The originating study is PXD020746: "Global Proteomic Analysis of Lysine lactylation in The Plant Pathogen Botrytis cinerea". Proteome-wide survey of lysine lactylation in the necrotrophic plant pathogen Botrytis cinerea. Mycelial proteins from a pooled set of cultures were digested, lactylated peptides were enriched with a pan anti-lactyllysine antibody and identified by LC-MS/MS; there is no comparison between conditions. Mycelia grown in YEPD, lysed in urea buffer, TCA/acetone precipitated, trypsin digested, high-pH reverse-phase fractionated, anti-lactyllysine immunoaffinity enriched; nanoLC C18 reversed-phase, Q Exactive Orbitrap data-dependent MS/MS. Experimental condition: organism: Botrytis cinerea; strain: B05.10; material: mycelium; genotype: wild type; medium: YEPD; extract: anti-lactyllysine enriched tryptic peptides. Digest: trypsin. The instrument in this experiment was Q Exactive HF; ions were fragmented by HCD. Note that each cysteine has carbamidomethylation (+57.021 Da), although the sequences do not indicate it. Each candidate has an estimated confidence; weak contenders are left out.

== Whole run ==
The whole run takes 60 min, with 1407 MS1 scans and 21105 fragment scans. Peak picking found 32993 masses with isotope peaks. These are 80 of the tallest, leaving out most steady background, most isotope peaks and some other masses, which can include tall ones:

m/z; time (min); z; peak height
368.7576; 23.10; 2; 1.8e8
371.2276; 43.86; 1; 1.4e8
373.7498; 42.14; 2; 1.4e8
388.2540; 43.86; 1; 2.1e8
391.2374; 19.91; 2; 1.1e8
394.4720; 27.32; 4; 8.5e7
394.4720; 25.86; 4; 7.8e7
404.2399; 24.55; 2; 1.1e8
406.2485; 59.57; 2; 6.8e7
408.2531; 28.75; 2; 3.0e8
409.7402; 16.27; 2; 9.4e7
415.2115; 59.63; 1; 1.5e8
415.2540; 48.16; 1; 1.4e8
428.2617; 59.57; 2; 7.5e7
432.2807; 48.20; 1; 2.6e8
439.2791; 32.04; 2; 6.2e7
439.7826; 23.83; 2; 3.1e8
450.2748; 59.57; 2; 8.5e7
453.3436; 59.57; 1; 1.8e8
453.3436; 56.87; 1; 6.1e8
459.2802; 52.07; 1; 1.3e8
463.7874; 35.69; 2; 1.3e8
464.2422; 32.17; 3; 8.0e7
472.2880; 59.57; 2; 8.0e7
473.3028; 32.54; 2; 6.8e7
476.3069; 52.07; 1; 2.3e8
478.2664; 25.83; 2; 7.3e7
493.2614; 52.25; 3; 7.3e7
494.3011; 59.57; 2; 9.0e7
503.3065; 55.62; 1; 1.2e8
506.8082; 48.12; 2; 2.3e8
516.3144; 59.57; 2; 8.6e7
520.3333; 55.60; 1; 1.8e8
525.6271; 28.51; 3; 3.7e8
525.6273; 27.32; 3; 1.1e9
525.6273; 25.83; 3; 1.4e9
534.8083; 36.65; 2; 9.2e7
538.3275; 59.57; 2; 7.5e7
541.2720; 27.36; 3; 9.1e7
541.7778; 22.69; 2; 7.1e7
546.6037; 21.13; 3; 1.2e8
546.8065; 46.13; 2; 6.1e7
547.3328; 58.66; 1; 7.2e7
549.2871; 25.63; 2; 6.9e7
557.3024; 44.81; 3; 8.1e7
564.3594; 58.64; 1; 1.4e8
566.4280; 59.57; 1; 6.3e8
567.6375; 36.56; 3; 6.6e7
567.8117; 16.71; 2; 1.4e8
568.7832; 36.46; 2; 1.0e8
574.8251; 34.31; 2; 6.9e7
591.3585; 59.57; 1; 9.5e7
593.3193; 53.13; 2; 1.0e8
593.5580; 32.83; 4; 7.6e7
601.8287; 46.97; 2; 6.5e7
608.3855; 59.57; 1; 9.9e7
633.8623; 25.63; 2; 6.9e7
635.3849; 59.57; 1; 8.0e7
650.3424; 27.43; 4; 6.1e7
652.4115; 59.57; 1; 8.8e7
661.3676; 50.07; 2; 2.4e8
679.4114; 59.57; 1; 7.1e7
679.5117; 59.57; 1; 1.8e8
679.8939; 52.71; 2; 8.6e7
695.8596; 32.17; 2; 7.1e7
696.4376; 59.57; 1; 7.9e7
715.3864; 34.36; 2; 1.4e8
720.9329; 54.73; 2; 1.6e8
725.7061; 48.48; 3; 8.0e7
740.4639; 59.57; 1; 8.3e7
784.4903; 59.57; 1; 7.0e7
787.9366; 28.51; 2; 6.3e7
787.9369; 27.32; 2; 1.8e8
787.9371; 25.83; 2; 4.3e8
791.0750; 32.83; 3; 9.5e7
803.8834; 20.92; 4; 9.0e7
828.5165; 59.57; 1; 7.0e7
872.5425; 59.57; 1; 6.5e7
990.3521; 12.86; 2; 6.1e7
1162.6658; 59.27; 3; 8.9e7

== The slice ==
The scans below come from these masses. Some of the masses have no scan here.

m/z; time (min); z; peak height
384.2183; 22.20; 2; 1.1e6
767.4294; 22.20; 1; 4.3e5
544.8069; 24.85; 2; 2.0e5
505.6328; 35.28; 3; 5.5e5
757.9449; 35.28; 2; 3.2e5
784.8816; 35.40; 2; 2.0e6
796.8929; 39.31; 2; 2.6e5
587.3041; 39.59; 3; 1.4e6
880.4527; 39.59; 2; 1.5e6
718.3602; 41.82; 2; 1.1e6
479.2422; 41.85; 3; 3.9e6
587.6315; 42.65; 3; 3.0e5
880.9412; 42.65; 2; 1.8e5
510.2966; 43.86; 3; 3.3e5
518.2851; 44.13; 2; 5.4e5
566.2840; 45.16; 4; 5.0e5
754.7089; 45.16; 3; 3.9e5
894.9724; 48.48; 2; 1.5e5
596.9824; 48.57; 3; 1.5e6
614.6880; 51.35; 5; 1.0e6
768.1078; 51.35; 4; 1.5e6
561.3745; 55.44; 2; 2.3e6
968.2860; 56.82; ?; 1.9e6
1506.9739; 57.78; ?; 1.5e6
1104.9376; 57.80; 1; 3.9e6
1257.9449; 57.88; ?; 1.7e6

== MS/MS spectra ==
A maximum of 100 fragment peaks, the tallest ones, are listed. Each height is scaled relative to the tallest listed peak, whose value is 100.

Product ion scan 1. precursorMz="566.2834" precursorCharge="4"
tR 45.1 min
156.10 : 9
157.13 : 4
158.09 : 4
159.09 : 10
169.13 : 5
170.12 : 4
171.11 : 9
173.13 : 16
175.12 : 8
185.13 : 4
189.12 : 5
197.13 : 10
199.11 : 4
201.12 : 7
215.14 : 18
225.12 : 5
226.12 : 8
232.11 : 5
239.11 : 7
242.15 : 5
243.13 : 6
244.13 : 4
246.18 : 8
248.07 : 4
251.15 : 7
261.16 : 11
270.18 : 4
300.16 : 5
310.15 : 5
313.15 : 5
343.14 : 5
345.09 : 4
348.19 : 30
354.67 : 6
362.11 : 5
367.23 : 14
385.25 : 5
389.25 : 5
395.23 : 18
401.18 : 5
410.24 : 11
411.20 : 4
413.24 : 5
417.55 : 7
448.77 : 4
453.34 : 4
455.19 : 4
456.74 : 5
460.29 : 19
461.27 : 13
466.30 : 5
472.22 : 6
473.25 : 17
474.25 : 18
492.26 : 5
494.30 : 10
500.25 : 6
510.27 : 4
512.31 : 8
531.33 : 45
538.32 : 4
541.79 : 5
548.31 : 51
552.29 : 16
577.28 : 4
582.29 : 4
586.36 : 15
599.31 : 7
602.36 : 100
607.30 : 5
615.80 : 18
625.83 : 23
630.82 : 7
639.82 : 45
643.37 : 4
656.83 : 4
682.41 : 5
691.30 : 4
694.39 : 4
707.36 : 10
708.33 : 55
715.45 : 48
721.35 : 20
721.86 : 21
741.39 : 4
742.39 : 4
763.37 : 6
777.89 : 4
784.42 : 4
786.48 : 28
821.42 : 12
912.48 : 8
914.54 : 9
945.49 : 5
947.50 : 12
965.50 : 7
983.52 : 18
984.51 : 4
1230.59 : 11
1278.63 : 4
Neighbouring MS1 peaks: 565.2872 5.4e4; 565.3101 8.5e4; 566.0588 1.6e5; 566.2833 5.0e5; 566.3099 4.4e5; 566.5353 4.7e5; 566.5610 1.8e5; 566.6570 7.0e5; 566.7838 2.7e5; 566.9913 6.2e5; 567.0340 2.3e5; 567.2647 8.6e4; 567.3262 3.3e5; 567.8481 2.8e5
Best match: ATHTIGLHNWFYLCSLSNK [confident, 99%]
Peak annotations: y2 at 261.16 | y3 at 348.19 | y4 at 461.27 | y5 at 548.31 | y6 at 708.33 | y6++ at 354.67 | y7 at 821.42 | b3 at 310.15 | b4 at 411.20 | b7 at 694.39 | b9 at 945.49 | b9++ at 473.25 | b11 at 1278.63 | b11++ at 639.82 | b12++ at 721.35 | b13++ at 777.89 | y2-NH3 at 244.13 | y6-NH3 at 691.30 | b11-H2O++ at 630.82 | int. TIGL at 385.25 | imm. W at 159.09 | b12++ 13C at 721.86

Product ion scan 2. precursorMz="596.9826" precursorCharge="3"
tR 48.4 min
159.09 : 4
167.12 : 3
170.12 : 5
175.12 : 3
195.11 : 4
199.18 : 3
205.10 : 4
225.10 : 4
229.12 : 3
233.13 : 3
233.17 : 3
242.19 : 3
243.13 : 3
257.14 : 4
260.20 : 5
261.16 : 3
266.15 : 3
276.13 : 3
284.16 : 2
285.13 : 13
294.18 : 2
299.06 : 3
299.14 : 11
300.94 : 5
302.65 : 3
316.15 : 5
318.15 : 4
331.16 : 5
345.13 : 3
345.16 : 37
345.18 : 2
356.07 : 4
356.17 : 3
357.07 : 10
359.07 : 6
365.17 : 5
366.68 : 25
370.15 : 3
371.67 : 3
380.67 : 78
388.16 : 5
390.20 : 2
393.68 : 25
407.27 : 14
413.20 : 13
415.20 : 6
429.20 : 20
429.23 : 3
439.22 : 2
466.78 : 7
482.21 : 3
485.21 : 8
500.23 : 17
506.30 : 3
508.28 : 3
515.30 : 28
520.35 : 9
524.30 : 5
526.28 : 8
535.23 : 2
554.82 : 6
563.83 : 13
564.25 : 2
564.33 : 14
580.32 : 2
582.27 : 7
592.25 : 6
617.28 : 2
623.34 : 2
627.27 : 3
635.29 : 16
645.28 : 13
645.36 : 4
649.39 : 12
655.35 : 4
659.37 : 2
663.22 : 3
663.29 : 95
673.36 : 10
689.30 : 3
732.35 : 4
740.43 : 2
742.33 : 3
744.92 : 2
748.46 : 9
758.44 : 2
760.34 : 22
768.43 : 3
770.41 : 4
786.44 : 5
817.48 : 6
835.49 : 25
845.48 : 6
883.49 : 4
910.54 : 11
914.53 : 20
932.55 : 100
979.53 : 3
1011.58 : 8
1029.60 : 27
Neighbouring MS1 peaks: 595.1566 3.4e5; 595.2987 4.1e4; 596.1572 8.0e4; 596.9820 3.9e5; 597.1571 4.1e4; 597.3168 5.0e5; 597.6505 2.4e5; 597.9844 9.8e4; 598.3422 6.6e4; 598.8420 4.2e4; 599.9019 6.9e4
Best match: YSHFGAPPPSVEIFLK [confident, 99%]
Peak annotations: y2 at 260.20 | y3 at 407.27 | y4 at 520.35 | y5 at 649.39 | y6 at 748.46 | y7 at 835.49 | y8 at 932.55 | y8++ at 466.78 | y9 at 1029.60 | y9++ at 515.30 | y10++ at 563.83 | b3 at 388.16 | b4 at 535.23 | b5 at 592.25 | b6 at 663.29 | b7 at 760.34 | b7++ at 380.67 | b8++ at 429.20 | b12++ at 635.29 | y2-H2O at 242.19 | y7-H2O at 817.48 | y8-H2O at 914.53 | y9-H2O at 1011.58 | y9-H2O++ at 506.30 | y10-H2O++ at 554.82 | b3-H2O at 370.15 | b6-H2O at 645.28 | b7-H2O at 742.33 | b7-H2O++ at 371.67 | a5 at 564.25 | a7 at 732.35 | int. PP-CO at 167.12 | int. PP at 195.11 | int. FG at 205.10 | int. SH at 225.10 | int. VE at 229.12 | int. IF-CO at 233.17 | int. EI at 243.13 | int. HF-CO at 257.14 | int. IF at 261.16 | int. APP at 266.15 | int. FGA at 276.13 | int. PSV at 284.16 | int. HF at 285.13 | int. SVE at 316.15 | int. EIF at 390.20 | int. PSVE at 413.20 | int. SVEI at 429.23 | int. PSVEI at 526.28 | int. PPSVEI at 623.34 | int. PSVEIF at 673.36 | y10++ 13C at 564.33

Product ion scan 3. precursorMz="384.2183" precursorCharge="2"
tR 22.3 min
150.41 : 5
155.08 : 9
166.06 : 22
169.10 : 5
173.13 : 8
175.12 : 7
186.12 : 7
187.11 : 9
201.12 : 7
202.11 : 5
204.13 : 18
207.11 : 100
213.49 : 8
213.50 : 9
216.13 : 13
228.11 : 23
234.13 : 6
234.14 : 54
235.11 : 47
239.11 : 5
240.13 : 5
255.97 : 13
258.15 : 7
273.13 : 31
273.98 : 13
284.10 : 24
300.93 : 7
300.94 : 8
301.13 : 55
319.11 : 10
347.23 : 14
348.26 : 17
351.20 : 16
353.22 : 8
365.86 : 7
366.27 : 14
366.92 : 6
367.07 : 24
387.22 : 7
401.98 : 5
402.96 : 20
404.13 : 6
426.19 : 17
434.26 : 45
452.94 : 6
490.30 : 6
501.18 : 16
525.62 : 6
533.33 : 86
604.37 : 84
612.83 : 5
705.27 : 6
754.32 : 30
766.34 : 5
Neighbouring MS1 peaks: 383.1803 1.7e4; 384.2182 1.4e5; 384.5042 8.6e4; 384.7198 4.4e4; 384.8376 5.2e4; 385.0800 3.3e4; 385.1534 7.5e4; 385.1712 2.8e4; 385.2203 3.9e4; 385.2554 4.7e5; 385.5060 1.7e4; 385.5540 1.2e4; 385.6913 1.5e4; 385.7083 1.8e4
Best match: YAVSISK [confident, 98%]
Peak annotations: y2 at 234.14 | y3 at 347.23 | y4 at 434.26 | y5 at 533.33 | y6 at 604.37 | b2 at 235.11 | y2-H2O at 216.13 | a2 at 207.11 | int. VS-H2O at 169.10 | int. SI-CO at 173.13 | int. VS at 187.11 | int. SI at 201.12 | int. AVS-H2O at 240.13 | int. AVS at 258.15 | int. VSIS at 387.22

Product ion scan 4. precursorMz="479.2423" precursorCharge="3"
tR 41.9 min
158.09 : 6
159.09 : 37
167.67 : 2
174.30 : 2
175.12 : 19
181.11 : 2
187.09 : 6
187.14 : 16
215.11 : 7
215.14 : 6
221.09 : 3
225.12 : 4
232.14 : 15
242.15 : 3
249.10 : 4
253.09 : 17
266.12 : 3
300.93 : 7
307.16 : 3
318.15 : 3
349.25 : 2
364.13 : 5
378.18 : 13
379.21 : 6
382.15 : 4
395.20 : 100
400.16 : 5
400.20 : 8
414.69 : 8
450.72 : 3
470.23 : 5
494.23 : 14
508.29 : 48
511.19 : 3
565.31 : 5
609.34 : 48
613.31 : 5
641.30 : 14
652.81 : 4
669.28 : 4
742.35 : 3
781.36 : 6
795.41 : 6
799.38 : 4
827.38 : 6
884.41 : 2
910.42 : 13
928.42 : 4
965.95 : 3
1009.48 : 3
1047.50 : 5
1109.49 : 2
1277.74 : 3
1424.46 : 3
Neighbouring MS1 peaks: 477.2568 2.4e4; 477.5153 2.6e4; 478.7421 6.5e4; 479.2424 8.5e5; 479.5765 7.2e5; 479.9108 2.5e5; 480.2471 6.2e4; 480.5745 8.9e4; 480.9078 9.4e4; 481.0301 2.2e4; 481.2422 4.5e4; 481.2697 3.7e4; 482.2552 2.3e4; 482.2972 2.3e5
Best match: IQHDFWTIYGR [confident, 99%]
Peak annotations: y1 at 175.12 | y2 at 232.14 | y3 at 395.20 | y4 at 508.29 | y5 at 609.34 | y6 at 795.41 | b2 at 242.15 | b3 at 379.21 | b4 at 494.23 | b5 at 641.30 | b6 at 827.38 | b7 at 928.42 | y1-NH3 at 158.09 | y2-NH3 at 215.11 | y3-NH3 at 378.18 | y10-H2O++ at 652.81 | b2-NH3 at 225.12 | b7-H2O at 910.42 | a5 at 613.31 | a6 at 799.38 | int. TI-CO at 187.14 | int. TI at 215.14 | int. YG at 221.09 | int. HD at 253.09 | int. QH at 266.12 | int. HDF at 400.16 | imm. W at 159.09

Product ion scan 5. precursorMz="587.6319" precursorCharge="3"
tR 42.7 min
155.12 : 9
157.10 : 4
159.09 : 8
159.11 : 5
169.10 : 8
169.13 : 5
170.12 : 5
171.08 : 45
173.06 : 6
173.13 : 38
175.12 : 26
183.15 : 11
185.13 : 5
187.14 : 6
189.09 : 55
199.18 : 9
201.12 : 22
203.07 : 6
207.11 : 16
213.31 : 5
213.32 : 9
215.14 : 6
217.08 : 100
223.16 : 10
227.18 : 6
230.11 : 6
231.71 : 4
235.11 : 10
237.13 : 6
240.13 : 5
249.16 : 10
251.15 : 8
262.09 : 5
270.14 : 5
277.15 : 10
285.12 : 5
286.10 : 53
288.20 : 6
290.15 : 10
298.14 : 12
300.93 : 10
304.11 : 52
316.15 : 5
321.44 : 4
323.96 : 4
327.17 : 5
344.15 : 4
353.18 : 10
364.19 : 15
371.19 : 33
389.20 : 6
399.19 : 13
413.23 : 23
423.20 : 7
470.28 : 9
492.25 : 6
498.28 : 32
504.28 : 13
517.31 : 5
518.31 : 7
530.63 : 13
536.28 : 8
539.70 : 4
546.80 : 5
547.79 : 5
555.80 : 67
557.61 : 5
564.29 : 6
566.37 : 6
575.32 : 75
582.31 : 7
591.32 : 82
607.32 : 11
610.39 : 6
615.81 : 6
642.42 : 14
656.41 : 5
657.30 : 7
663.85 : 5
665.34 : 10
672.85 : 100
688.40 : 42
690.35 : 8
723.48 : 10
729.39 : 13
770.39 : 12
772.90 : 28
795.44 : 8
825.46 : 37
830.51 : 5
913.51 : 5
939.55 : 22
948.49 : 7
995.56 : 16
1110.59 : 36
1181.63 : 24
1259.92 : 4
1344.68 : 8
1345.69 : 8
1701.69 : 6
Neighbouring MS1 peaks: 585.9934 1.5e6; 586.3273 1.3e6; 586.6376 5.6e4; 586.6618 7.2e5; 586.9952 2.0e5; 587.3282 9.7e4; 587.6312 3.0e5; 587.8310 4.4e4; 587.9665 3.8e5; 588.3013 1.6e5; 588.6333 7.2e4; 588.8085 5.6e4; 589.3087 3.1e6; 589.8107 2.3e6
Best match: TDSLYAN[Deamidated]GLHIAK[hydroxyisobutyryl]DR [probable, 90%]
Peak annotations: y1 at 175.12 | y2 at 290.15 | y3 at 504.28 | y4 at 575.32 | y5 at 688.40 | y6 at 825.46 | y6++ at 413.23 | y8 at 995.56 | y8++ at 498.28 | y9 at 1110.59 | y9++ at 555.80 | y10 at 1181.63 | y10++ at 591.32 | y11 at 1344.68 | y11++ at 672.85 | y12++ at 729.39 | y13++ at 772.90 | b2 at 217.08 | b3 at 304.11 | y9-H2O++ at 546.80 | y10-H2O++ at 582.31 | y11-H2O++ at 663.85 | b3-H2O at 286.10 | b4-H2O at 399.19 | a2 at 189.09 | int. N[Deamidated]G at 173.06 | int. SL-CO at 173.13 | int. IA at 185.13 | int. SL at 201.12 | int. DS at 203.07 | int. YA-CO at 207.11 | int. LH-CO at 223.16 | int. YA at 235.11 | int. LY-CO at 249.16 | int. LH at 251.15 | int. LY at 277.15 | int. DSL-H2O at 298.14 | int. DSL at 316.15 | int. SLY at 364.19 | int. N[Deamidated]GLH at 423.20 | y11 13C at 1345.69

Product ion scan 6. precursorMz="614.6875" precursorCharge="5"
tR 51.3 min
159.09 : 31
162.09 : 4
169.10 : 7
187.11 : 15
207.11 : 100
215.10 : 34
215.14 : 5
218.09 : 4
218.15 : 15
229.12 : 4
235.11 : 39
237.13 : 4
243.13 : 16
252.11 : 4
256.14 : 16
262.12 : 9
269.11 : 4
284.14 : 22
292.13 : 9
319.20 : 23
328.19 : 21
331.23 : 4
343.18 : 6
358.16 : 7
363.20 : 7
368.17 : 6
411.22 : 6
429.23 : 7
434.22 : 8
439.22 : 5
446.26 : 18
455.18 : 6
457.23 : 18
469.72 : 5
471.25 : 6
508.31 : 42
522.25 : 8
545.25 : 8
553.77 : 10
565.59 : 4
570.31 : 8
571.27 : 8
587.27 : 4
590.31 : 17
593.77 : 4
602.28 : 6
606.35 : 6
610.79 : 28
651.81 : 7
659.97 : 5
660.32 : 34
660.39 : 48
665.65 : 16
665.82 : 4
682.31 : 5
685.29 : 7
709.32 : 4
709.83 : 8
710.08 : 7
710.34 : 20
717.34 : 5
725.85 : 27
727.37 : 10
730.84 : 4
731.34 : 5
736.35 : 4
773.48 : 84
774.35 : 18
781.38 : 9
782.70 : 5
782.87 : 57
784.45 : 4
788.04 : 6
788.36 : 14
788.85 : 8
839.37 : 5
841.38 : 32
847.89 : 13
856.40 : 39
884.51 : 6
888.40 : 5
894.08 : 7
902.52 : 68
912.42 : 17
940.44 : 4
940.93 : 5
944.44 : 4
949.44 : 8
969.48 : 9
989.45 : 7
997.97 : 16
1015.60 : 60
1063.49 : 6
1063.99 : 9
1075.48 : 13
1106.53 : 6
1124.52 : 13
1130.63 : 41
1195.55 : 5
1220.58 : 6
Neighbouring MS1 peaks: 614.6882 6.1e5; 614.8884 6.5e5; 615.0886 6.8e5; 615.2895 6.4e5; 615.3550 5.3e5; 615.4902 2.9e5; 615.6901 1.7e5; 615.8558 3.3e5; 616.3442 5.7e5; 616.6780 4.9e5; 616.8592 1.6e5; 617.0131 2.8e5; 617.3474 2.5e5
Best match: YAGVWMHVMPWFNMVNHNQHGVDTAK [confident, 99%]
Peak annotations: y2 at 218.15 | y3 at 319.20 | y4 at 434.22 | y6 at 590.31 | y7 at 727.37 | y9 at 969.48 | y10 at 1106.53 | y10++ at 553.77 | y11 at 1220.58 | y11++ at 610.79 | y12++ at 660.32 | y13++ at 725.85 | y14++ at 782.87 | y14+++ at 522.25 | y15++ at 856.40 | y15+++ at 571.27 | y16++ at 949.44 | y17++ at 997.97 | y17+++ at 665.65 | y18++ at 1063.49 | y20+++ at 788.04 | b2 at 235.11 | b3 at 292.13 | b8 at 944.44 | b9 at 1075.48 | y7-NH3 at 710.34 | y10-NH3++ at 545.25 | y11-NH3++ at 602.28 | y12-NH3++ at 651.81 | y13-NH3++ at 717.34 | y14-NH3++ at 774.35 | y15-NH3++ at 847.89 | y16-H2O++ at 940.44 | y16-NH3++ at 940.93 | y17-NH3++ at 989.45 | a2 at 207.11 | int. VD-CO at 187.11 | int. VD at 215.10 | int. HV at 237.13 | int. NH at 252.11 | int. PW-CO at 256.14 | int. FN at 262.12 | int. MH at 269.11 | int. PW at 284.14 | int. GVW at 343.18 | int. MHV at 368.17 | int. WMH at 455.18 | imm. W at 159.09 | y18++ 13C at 1063.99

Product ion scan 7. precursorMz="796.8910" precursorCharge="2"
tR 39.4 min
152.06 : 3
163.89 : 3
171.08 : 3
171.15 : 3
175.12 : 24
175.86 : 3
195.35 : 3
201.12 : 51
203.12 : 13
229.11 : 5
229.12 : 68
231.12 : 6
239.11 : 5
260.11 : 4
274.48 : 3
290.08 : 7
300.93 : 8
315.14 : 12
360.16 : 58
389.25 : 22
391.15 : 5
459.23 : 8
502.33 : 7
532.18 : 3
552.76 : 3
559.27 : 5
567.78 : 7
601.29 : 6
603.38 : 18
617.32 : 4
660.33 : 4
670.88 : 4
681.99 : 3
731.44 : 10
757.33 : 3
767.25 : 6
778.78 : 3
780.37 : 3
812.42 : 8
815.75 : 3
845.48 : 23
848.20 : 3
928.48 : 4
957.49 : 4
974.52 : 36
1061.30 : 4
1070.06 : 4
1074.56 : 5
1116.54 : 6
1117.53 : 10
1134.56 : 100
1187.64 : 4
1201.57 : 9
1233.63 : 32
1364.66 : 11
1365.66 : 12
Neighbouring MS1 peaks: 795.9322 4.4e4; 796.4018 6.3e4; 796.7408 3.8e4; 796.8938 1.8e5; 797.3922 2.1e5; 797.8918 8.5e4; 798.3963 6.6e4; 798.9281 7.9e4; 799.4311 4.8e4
Best match: DIMVCENQTIK[hydroxyisobutyryl]R [probable, 90%]
Peak annotations: y1 at 175.12 | y2 at 389.25 | y3 at 502.33 | y4 at 603.38 | y5 at 731.44 | y6 at 845.48 | y7 at 974.52 | y8 at 1134.56 | y8++ at 567.78 | y9 at 1233.63 | y9++ at 617.32 | y10 at 1364.66 | b2 at 229.12 | b3 at 360.16 | b4 at 459.23 | y8-H2O at 1116.54 | y8-NH3 at 1117.53 | y8-NH3++ at 559.27 | a2 at 201.12 | int. MV-CO at 203.12 | int. MV at 231.12 | int. VC at 260.11 | int. CE at 290.08 | int. MVC at 391.15 | int. CENQ at 532.18 | y10 13C at 1365.66

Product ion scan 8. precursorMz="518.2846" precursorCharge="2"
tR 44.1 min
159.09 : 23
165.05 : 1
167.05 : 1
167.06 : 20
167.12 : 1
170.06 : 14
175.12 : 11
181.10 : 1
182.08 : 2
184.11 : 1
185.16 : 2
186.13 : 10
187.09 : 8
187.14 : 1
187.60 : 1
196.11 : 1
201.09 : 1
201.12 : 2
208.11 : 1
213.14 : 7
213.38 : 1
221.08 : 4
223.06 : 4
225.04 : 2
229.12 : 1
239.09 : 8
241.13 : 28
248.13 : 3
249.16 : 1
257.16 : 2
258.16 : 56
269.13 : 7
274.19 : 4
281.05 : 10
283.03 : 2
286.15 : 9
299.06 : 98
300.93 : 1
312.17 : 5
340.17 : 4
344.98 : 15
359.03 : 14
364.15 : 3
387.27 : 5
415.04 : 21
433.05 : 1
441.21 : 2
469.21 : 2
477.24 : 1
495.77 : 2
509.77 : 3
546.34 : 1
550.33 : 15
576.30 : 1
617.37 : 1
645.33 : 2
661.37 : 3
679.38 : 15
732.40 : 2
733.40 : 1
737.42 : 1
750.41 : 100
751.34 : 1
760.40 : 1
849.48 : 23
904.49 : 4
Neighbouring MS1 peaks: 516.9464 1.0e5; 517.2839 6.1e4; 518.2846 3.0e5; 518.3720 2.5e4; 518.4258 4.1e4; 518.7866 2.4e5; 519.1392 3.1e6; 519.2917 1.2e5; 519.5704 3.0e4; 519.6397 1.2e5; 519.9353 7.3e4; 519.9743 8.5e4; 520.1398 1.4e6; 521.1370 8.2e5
Best match: WVAEYLVR [confident, 99%]
Peak annotations: y1 at 175.12 | y2 at 274.19 | y3 at 387.27 | y4 at 550.33 | y5 at 679.38 | y6 at 750.41 | y7 at 849.48 | b2 at 286.15 | y2-NH3 at 257.16 | y5-H2O at 661.37 | y6-H2O at 732.40 | a2 at 258.16 | parent-NH3++ at 509.77 | int. AE at 201.09 | int. AEY at 364.15 | int. AEYL at 477.24 | imm. W at 159.09

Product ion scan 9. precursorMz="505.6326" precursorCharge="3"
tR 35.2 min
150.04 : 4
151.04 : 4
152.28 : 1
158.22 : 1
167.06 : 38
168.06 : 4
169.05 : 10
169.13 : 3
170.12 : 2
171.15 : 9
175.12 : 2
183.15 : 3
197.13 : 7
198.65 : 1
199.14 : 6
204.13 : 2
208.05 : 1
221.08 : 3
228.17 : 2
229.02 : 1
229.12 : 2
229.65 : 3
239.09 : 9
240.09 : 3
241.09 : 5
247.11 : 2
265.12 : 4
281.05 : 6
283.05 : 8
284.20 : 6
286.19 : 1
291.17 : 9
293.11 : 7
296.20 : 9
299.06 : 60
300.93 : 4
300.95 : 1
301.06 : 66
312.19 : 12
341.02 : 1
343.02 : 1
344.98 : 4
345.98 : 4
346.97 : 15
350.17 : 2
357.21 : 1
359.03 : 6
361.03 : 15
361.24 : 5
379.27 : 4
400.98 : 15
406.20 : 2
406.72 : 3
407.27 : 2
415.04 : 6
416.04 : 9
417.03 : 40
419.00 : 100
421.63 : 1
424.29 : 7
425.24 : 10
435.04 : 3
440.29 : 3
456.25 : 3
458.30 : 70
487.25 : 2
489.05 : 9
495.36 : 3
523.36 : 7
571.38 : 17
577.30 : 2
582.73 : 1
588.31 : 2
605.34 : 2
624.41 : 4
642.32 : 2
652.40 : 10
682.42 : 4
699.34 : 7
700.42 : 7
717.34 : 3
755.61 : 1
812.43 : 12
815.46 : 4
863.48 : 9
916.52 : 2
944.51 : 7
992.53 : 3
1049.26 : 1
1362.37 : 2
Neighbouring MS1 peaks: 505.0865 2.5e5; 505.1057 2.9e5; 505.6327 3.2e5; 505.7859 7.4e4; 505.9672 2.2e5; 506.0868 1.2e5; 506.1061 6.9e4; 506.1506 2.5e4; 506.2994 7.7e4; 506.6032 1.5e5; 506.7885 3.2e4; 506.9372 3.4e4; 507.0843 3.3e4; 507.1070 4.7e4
Best match: KVPVVEYEIPK[hydroxyisobutyryl]K [probable, 85%] / KVPVVEYEIPKK[hydroxyisobutyryl] [unlikely, 5%]
Peak annotations for the first candidate: y2 at 361.24 | y3 at 458.30 | y3++ at 229.65 | y4 at 571.38 | y4++ at 286.19 | y5 at 700.42 | y6 at 863.48 | y7 at 992.53 | b2 at 228.17 | b4 at 424.29 | b5 at 523.36 | b6 at 652.40 | b7 at 815.46 | b8 at 944.51 | y3-H2O at 440.29 | y5-H2O at 682.42 | b4-NH3 at 407.27 | b4-NH3++ at 204.13 | a5 at 495.36 | a6 at 624.41 | a8 at 916.52 | int. VPV at 296.20 | int. YEI at 406.20 | int. PVVE at 425.24 | int. PVVEY at 588.31 | int. PVVEYE at 717.34

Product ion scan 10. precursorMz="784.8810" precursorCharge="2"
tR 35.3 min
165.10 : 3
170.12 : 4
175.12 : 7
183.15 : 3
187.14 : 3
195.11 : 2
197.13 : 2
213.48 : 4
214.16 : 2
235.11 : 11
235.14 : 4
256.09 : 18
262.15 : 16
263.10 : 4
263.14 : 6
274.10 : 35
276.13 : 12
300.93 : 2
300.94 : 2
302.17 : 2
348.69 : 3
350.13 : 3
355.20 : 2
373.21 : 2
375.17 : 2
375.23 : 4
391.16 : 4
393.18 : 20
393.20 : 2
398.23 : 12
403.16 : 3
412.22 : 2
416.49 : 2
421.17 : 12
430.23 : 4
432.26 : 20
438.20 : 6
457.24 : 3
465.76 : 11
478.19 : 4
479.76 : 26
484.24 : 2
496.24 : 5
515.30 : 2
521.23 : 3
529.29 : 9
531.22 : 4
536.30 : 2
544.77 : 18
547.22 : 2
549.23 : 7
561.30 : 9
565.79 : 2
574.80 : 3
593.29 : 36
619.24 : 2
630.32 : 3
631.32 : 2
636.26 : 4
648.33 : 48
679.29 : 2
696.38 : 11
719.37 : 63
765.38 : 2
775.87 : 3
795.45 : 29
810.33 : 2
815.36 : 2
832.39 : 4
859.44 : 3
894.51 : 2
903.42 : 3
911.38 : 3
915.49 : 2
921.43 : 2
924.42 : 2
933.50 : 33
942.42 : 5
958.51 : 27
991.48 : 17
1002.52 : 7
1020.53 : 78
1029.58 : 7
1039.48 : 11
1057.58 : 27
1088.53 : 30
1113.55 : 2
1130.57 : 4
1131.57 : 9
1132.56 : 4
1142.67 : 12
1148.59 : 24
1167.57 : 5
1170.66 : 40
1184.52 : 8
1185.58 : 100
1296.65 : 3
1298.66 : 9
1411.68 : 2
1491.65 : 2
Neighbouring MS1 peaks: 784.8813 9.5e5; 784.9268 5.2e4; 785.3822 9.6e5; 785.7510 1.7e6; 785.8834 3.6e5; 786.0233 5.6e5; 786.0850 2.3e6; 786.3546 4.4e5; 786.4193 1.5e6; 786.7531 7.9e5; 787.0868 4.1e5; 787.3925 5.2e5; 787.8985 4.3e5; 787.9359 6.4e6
Best match: ASDFQSK[hydroxyisobutyryl]ASEGLSR [probable, 90%]
Peak annotations: y1 at 175.12 | y2 at 262.15 | y3 at 375.23 | y4 at 432.26 | y5 at 561.30 | y6 at 648.33 | y7 at 719.37 | y8 at 933.50 | y9 at 1020.53 | y10 at 1148.59 | y10++ at 574.80 | b3 at 274.10 | b4 at 421.17 | b5 at 549.23 | b6 at 636.26 | b8 at 921.43 | y6-H2O at 630.32 | y8-H2O at 915.49 | y9-H2O at 1002.52 | y10-H2O at 1130.57 | y10-H2O++ at 565.79 | b3-H2O at 256.09 | b4-H2O at 403.16 | b5-H2O at 531.22 | b6-NH3 at 619.24 | b7-H2O at 832.39 | b8-H2O at 903.42 | a4 at 393.18 | int. DF-CO at 235.11 | int. DF at 263.10 | int. FQ at 276.13 | int. SK[hydroxyisobutyryl] at 302.17 | int. SDF at 350.13 | int. SK[hydroxyisobutyryl]A-H2O at 355.20 | int. SK[hydroxyisobutyryl]A at 373.21 | int. DFQ at 391.16 | int. QSK[hydroxyisobutyryl]-H2O at 412.22 | int. QSK[hydroxyisobutyryl] at 430.23 | int. SDFQ at 478.19

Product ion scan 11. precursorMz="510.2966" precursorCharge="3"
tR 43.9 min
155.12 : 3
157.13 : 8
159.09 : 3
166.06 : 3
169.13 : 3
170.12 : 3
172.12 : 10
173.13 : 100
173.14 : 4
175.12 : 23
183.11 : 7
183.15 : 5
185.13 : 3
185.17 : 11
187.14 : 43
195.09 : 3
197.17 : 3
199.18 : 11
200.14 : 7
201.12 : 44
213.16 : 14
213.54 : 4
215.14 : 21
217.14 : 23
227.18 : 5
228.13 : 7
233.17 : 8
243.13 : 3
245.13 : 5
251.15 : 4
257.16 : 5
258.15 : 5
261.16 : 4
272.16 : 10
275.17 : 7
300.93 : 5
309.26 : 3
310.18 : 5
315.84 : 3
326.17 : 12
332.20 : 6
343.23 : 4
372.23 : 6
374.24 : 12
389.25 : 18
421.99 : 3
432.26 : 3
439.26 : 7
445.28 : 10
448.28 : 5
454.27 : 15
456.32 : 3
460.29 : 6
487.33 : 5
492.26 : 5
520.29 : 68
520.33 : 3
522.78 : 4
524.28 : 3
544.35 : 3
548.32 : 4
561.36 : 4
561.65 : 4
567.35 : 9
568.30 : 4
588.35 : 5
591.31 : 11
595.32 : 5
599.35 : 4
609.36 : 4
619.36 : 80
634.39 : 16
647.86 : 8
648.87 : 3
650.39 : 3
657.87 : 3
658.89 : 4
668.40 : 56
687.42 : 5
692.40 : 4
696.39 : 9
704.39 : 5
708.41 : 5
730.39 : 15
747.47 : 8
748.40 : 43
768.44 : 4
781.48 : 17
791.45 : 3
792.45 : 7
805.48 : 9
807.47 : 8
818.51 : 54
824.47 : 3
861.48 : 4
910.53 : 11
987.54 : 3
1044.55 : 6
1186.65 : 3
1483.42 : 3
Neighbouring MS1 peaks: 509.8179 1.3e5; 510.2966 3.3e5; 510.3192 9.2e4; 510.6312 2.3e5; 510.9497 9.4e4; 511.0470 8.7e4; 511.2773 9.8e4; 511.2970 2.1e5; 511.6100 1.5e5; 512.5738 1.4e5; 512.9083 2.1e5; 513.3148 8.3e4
Best match: TLKPLDIEVMK[hydroxyisobutyryl]R [probable, 90%]
Peak annotations: y1 at 175.12 | y2 at 389.25 | y3 at 520.29 | y4 at 619.36 | y4++ at 310.18 | y5 at 748.40 | y6 at 861.48 | y9 at 1186.65 | y10++ at 657.87 | b2 at 215.14 | b3 at 343.23 | b6 at 668.40 | b7 at 781.48 | b8 at 910.53 | y2-NH3 at 372.23 | y5-H2O at 730.39 | y10-H2O++ at 648.87 | b6-H2O at 650.39 | a2 at 187.14 | int. PLD at 326.17 | int. PLDI at 439.26 | int. KPLD at 454.27 | int. PLDIE at 568.30

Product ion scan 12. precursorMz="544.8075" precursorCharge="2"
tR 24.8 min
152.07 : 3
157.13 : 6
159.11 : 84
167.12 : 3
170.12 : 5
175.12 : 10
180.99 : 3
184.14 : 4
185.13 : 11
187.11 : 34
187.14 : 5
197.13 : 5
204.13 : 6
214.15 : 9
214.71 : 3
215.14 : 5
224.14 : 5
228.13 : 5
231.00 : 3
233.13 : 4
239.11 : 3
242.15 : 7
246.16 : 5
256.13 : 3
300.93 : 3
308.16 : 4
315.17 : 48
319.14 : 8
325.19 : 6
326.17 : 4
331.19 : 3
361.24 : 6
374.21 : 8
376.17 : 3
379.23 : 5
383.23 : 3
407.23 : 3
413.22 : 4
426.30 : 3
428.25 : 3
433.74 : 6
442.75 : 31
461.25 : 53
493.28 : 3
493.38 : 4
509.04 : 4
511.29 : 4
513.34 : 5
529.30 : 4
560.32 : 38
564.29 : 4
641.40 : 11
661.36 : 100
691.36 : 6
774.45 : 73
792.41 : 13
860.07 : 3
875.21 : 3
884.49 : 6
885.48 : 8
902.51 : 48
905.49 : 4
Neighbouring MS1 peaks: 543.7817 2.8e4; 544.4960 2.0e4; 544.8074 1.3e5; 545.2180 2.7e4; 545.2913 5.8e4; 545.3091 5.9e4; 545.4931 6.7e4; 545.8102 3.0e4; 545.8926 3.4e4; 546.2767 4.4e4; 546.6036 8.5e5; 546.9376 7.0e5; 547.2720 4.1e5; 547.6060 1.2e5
Best match: SVQLTVSQAR [confident, 99%]
Peak annotations: y1 at 175.12 | y2 at 246.16 | y3 at 374.21 | y4 at 461.25 | y5 at 560.32 | y6 at 661.36 | y6++ at 331.19 | y7 at 774.45 | y8 at 902.51 | b2 at 187.11 | b3 at 315.17 | b4 at 428.25 | b5 at 529.30 | y8-H2O at 884.49 | y8-NH3 at 885.48 | y8-H2O++ at 442.75 | b5-H2O at 511.29 | a2 at 159.11 | int. LT-CO at 187.14 | int. LT-H2O at 197.13 | int. QL-CO at 214.15 | int. LT at 215.14 | int. VQ at 228.13 | int. QL at 242.15

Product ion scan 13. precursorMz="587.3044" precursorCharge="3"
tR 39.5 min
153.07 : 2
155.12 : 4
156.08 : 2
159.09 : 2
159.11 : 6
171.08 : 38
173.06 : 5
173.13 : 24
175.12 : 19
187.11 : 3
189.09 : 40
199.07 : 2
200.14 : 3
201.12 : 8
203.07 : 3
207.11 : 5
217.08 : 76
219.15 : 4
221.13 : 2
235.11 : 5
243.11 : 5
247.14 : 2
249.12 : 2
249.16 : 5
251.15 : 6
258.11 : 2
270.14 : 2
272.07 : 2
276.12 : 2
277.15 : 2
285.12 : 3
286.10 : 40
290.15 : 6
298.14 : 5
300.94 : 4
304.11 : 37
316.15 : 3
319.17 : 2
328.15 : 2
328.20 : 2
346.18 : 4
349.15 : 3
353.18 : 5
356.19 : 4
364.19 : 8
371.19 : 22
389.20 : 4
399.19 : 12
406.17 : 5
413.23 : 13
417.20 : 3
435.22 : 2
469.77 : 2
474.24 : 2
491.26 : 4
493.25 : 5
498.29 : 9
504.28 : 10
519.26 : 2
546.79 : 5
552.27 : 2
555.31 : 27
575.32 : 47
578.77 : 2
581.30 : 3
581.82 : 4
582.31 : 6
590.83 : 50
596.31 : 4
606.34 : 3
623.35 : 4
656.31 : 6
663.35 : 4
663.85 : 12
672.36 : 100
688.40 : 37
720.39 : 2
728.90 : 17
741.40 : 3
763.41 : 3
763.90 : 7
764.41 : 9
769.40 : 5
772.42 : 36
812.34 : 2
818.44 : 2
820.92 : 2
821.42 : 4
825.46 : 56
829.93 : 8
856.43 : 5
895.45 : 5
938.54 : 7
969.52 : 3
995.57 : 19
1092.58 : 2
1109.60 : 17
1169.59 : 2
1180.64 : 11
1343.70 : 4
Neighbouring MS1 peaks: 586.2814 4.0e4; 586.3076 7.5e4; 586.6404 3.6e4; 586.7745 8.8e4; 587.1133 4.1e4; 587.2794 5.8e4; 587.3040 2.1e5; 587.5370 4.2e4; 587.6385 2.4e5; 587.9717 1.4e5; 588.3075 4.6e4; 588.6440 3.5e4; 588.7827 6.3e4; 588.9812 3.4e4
Compared with scan 5, the neutral mass is about 0.98 Da lighter. Recurring here: scan 5's y2, y3, y4, y5, y6, y6++, y8 and y8++. Moved by the same mass, divided by the ion's charge: scan 5's y9 to 1109.60, y9++ to 555.31, y10 to 1180.64, y10++ to 590.83, y11 to 1343.70.
Best match: TDSLYANGLHIAK[hydroxyisobutyryl]DR [probable, 90%]
Peak annotations: y1 at 175.12 | y2 at 290.15 | y3 at 504.28 | y4 at 575.32 | y5 at 688.40 | y6 at 825.46 | y6++ at 413.23 | y7 at 938.54 | y7++ at 469.77 | y8 at 995.57 | y8++ at 498.29 | y9 at 1109.60 | y9++ at 555.31 | y10 at 1180.64 | y10++ at 590.83 | y11 at 1343.70 | y11++ at 672.36 | y12++ at 728.90 | y13++ at 772.42 | y14++ at 829.93 | b2 at 217.08 | b3 at 304.11 | b4 at 417.20 | y9-NH3 at 1092.58 | y9-NH3++ at 546.79 | y10-H2O++ at 581.82 | y10-NH3++ at 582.31 | y11-H2O++ at 663.35 | y11-NH3++ at 663.85 | y12-NH3++ at 720.39 | y13-H2O++ at 763.41 | y13-NH3++ at 763.90 | y14-H2O++ at 820.92 | y14-NH3++ at 821.42 | b2-H2O at 199.07 | b3-H2O at 286.10 | b4-H2O at 399.19 | a2 at 189.09 | a3 at 276.12 | a4 at 389.20 | parent-H2O+++ at 581.30 | int. SL-CO at 173.13 | int. SL at 201.12 | int. DS at 203.07 | int. YA-CO at 207.11 | int. YA at 235.11 | int. ANG at 243.11 | int. LY-CO at 249.16 | int. LH at 251.15 | int. LY at 277.15 | int. DSL-H2O at 298.14 | int. DSL at 316.15 | int. SLY-H2O at 346.18 | int. YAN at 349.15 | int. ANGL at 356.19 | int. SLY at 364.19 | int. YANG at 406.17 | int. SLYA at 435.22 | y13-NH3++ 13C at 764.41

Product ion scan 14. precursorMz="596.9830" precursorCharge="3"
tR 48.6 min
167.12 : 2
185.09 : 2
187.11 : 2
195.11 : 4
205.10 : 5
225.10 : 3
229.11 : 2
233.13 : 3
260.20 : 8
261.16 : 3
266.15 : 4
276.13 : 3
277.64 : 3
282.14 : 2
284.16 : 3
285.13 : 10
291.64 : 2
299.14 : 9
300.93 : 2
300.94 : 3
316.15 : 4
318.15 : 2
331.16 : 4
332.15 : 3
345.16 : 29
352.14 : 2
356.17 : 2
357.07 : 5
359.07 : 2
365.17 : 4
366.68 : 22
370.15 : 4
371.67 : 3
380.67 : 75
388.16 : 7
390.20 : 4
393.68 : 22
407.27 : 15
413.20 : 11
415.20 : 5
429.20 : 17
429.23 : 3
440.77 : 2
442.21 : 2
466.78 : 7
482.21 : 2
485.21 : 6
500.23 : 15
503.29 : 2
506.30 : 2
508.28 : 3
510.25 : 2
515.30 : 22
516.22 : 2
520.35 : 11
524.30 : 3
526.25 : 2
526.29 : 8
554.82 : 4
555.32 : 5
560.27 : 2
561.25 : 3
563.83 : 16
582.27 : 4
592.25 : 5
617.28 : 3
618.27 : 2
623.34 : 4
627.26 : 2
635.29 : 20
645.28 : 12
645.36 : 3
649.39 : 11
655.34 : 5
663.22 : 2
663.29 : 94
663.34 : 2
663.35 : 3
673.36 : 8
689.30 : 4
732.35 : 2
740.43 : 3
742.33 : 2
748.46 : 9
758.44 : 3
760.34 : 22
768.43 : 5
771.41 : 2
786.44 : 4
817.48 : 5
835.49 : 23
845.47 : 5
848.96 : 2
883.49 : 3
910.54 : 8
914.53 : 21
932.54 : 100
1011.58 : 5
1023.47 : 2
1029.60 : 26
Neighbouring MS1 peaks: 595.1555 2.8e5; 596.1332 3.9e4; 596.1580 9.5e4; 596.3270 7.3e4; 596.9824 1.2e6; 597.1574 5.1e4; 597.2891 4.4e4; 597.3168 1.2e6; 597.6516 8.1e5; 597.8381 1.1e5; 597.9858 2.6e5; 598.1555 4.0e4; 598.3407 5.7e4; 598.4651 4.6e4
The same precursor as scan 2 and at about the same time. Recurring here: scan 2's y5, y6, y7, y8, y8++, y9, y9++ and y10++.
Best match: YSHFGAPPPSVEIFLK [confident, 99%]
Peak annotations: y2 at 260.20 | y3 at 407.27 | y4 at 520.35 | y5 at 649.39 | y6 at 748.46 | y7 at 835.49 | y8 at 932.54 | y8++ at 466.78 | y9 at 1029.60 | y9++ at 515.30 | y10++ at 563.83 | b3 at 388.16 | b5 at 592.25 | b6 at 663.29 | b6++ at 332.15 | b7 at 760.34 | b7++ at 380.67 | b8++ at 429.20 | b12++ at 635.29 | y7-H2O at 817.48 | y8-H2O at 914.53 | y9-H2O at 1011.58 | y9-H2O++ at 506.30 | y10-H2O++ at 554.82 | b3-H2O at 370.15 | b6-H2O at 645.28 | b7-H2O at 742.33 | b7-H2O++ at 371.67 | b10-H2O at 1023.47 | a7 at 732.35 | int. PP-CO at 167.12 | int. PS at 185.09 | int. SV at 187.11 | int. PP at 195.11 | int. FG at 205.10 | int. SH at 225.10 | int. IF at 261.16 | int. APP at 266.15 | int. FGA at 276.13 | int. PPS at 282.14 | int. PSV at 284.16 | int. HF at 285.13 | int. SVE at 316.15 | int. EIF at 390.20 | int. PSVE at 413.20 | int. SVEI at 429.23 | int. EIFL at 503.29 | int. PPSVE at 510.25 | int. PSVEI at 526.29 | int. PPSVEI at 623.34 | int. PSVEIF at 673.36 | y10-H2O++ 13C at 555.32

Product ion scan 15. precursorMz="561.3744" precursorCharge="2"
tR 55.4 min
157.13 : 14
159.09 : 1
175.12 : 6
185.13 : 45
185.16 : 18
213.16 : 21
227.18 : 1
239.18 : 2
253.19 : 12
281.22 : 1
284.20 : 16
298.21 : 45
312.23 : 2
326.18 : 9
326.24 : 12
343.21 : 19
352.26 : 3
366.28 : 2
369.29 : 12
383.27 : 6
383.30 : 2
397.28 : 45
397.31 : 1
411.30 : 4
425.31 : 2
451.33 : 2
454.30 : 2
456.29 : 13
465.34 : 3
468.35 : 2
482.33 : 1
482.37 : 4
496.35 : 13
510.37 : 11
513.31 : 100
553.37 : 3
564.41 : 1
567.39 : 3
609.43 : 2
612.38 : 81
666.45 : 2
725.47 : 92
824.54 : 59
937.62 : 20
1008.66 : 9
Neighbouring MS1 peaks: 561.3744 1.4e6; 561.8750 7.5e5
Best match: IAIVLVGLPAR [confident, 99%]
Peak annotations: y1 at 175.12 | y3 at 343.21 | y4 at 456.29 | y5 at 513.31 | y6 at 612.38 | y7 at 725.47 | y8 at 824.54 | y9 at 937.62 | y10 at 1008.66 | b2 at 185.13 | b3 at 298.21 | b4 at 397.28 | b5 at 510.37 | b6 at 609.43 | b7 at 666.45 | y3-NH3 at 326.18 | a2 at 157.13 | a4 at 369.29 | a5 at 482.37 | int. IV-CO at 185.16 | int. IV at 213.16 | int. AIV at 284.20 | int. VLV at 312.23 | int. IVL at 326.24 | int. LVGL at 383.27 | int. IVLV at 425.31

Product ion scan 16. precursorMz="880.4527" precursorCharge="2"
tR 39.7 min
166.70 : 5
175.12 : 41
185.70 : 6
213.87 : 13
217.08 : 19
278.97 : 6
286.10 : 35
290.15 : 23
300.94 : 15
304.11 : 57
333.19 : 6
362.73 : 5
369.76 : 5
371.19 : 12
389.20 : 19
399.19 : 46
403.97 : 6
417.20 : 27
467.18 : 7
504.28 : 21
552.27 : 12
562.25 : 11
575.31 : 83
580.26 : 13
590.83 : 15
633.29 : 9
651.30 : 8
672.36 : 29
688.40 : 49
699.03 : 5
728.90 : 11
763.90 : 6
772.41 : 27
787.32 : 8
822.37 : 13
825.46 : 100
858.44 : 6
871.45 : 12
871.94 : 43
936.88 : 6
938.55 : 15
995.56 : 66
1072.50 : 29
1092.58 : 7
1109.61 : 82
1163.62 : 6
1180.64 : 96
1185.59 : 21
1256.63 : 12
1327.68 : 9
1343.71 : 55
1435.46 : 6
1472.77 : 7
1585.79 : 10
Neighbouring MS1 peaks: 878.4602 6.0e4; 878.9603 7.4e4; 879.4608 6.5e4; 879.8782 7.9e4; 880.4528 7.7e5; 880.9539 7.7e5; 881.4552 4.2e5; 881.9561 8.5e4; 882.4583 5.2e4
Same neutral mass as scan 13, in a different charge state and at about the same time. Recurring here: scan 13's y8, y9, y10, y10++, y11, y11++, y12++ and y13++.
Best match: TDSLYANGLHIAK[hydroxyisobutyryl]DR [probable, 90%]
Peak annotations: y1 at 175.12 | y2 at 290.15 | y3 at 504.28 | y4 at 575.31 | y5 at 688.40 | y6 at 825.46 | y7 at 938.55 | y8 at 995.56 | y9 at 1109.61 | y10 at 1180.64 | y10++ at 590.83 | y11 at 1343.71 | y11++ at 672.36 | y12++ at 728.90 | y13++ at 772.41 | b2 at 217.08 | b3 at 304.11 | b4 at 417.20 | b5 at 580.26 | b6 at 651.30 | b8 at 822.37 | b10 at 1072.50 | b11 at 1185.59 | b12 at 1256.63 | b14 at 1585.79 | y9-NH3 at 1092.58 | y10-NH3 at 1163.62 | y13-NH3++ at 763.90 | b3-H2O at 286.10 | b4-H2O at 399.19 | b5-H2O at 562.25 | b6-H2O at 633.29 | a4 at 389.20 | a5 at 552.27 | parent-H2O++ at 871.45 | parent-NH3++ at 871.94

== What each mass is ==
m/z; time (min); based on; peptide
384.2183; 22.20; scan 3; YAVSISK
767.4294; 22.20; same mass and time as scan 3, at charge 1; YAVSISK
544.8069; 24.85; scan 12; SVQLTVSQAR
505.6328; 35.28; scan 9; KVPVVEYEIPK[hydroxyisobutyryl]K (site uncertain)
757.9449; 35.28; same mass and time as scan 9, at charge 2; KVPVVEYEIPK[hydroxyisobutyryl]K (site uncertain)
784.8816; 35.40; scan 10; ASDFQSK[hydroxyisobutyryl]ASEGLSR
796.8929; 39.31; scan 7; DIMVCENQTIK[hydroxyisobutyryl]R
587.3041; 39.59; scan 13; TDSLYANGLHIAK[hydroxyisobutyryl]DR
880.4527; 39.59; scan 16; TDSLYANGLHIAK[hydroxyisobutyryl]DR
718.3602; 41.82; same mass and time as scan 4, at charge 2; IQHDFWTIYGR
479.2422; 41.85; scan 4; IQHDFWTIYGR
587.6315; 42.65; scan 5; TDSLYAN[Deamidated]GLHIAK[hydroxyisobutyryl]DR
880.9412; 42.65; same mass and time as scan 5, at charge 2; TDSLYAN[Deamidated]GLHIAK[hydroxyisobutyryl]DR
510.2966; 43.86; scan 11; TLKPLDIEVMK[hydroxyisobutyryl]R
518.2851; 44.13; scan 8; WVAEYLVR
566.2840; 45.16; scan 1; ATHTIGLHNWFYLCSLSNK
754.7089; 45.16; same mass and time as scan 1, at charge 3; ATHTIGLHNWFYLCSLSNK
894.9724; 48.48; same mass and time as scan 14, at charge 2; YSHFGAPPPSVEIFLK
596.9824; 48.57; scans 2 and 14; YSHFGAPPPSVEIFLK
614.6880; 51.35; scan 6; YAGVWMHVMPWFNMVNHNQHGVDTAK
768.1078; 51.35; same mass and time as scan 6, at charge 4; YAGVWMHVMPWFNMVNHNQHGVDTAK
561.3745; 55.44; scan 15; IAIVLVGLPAR
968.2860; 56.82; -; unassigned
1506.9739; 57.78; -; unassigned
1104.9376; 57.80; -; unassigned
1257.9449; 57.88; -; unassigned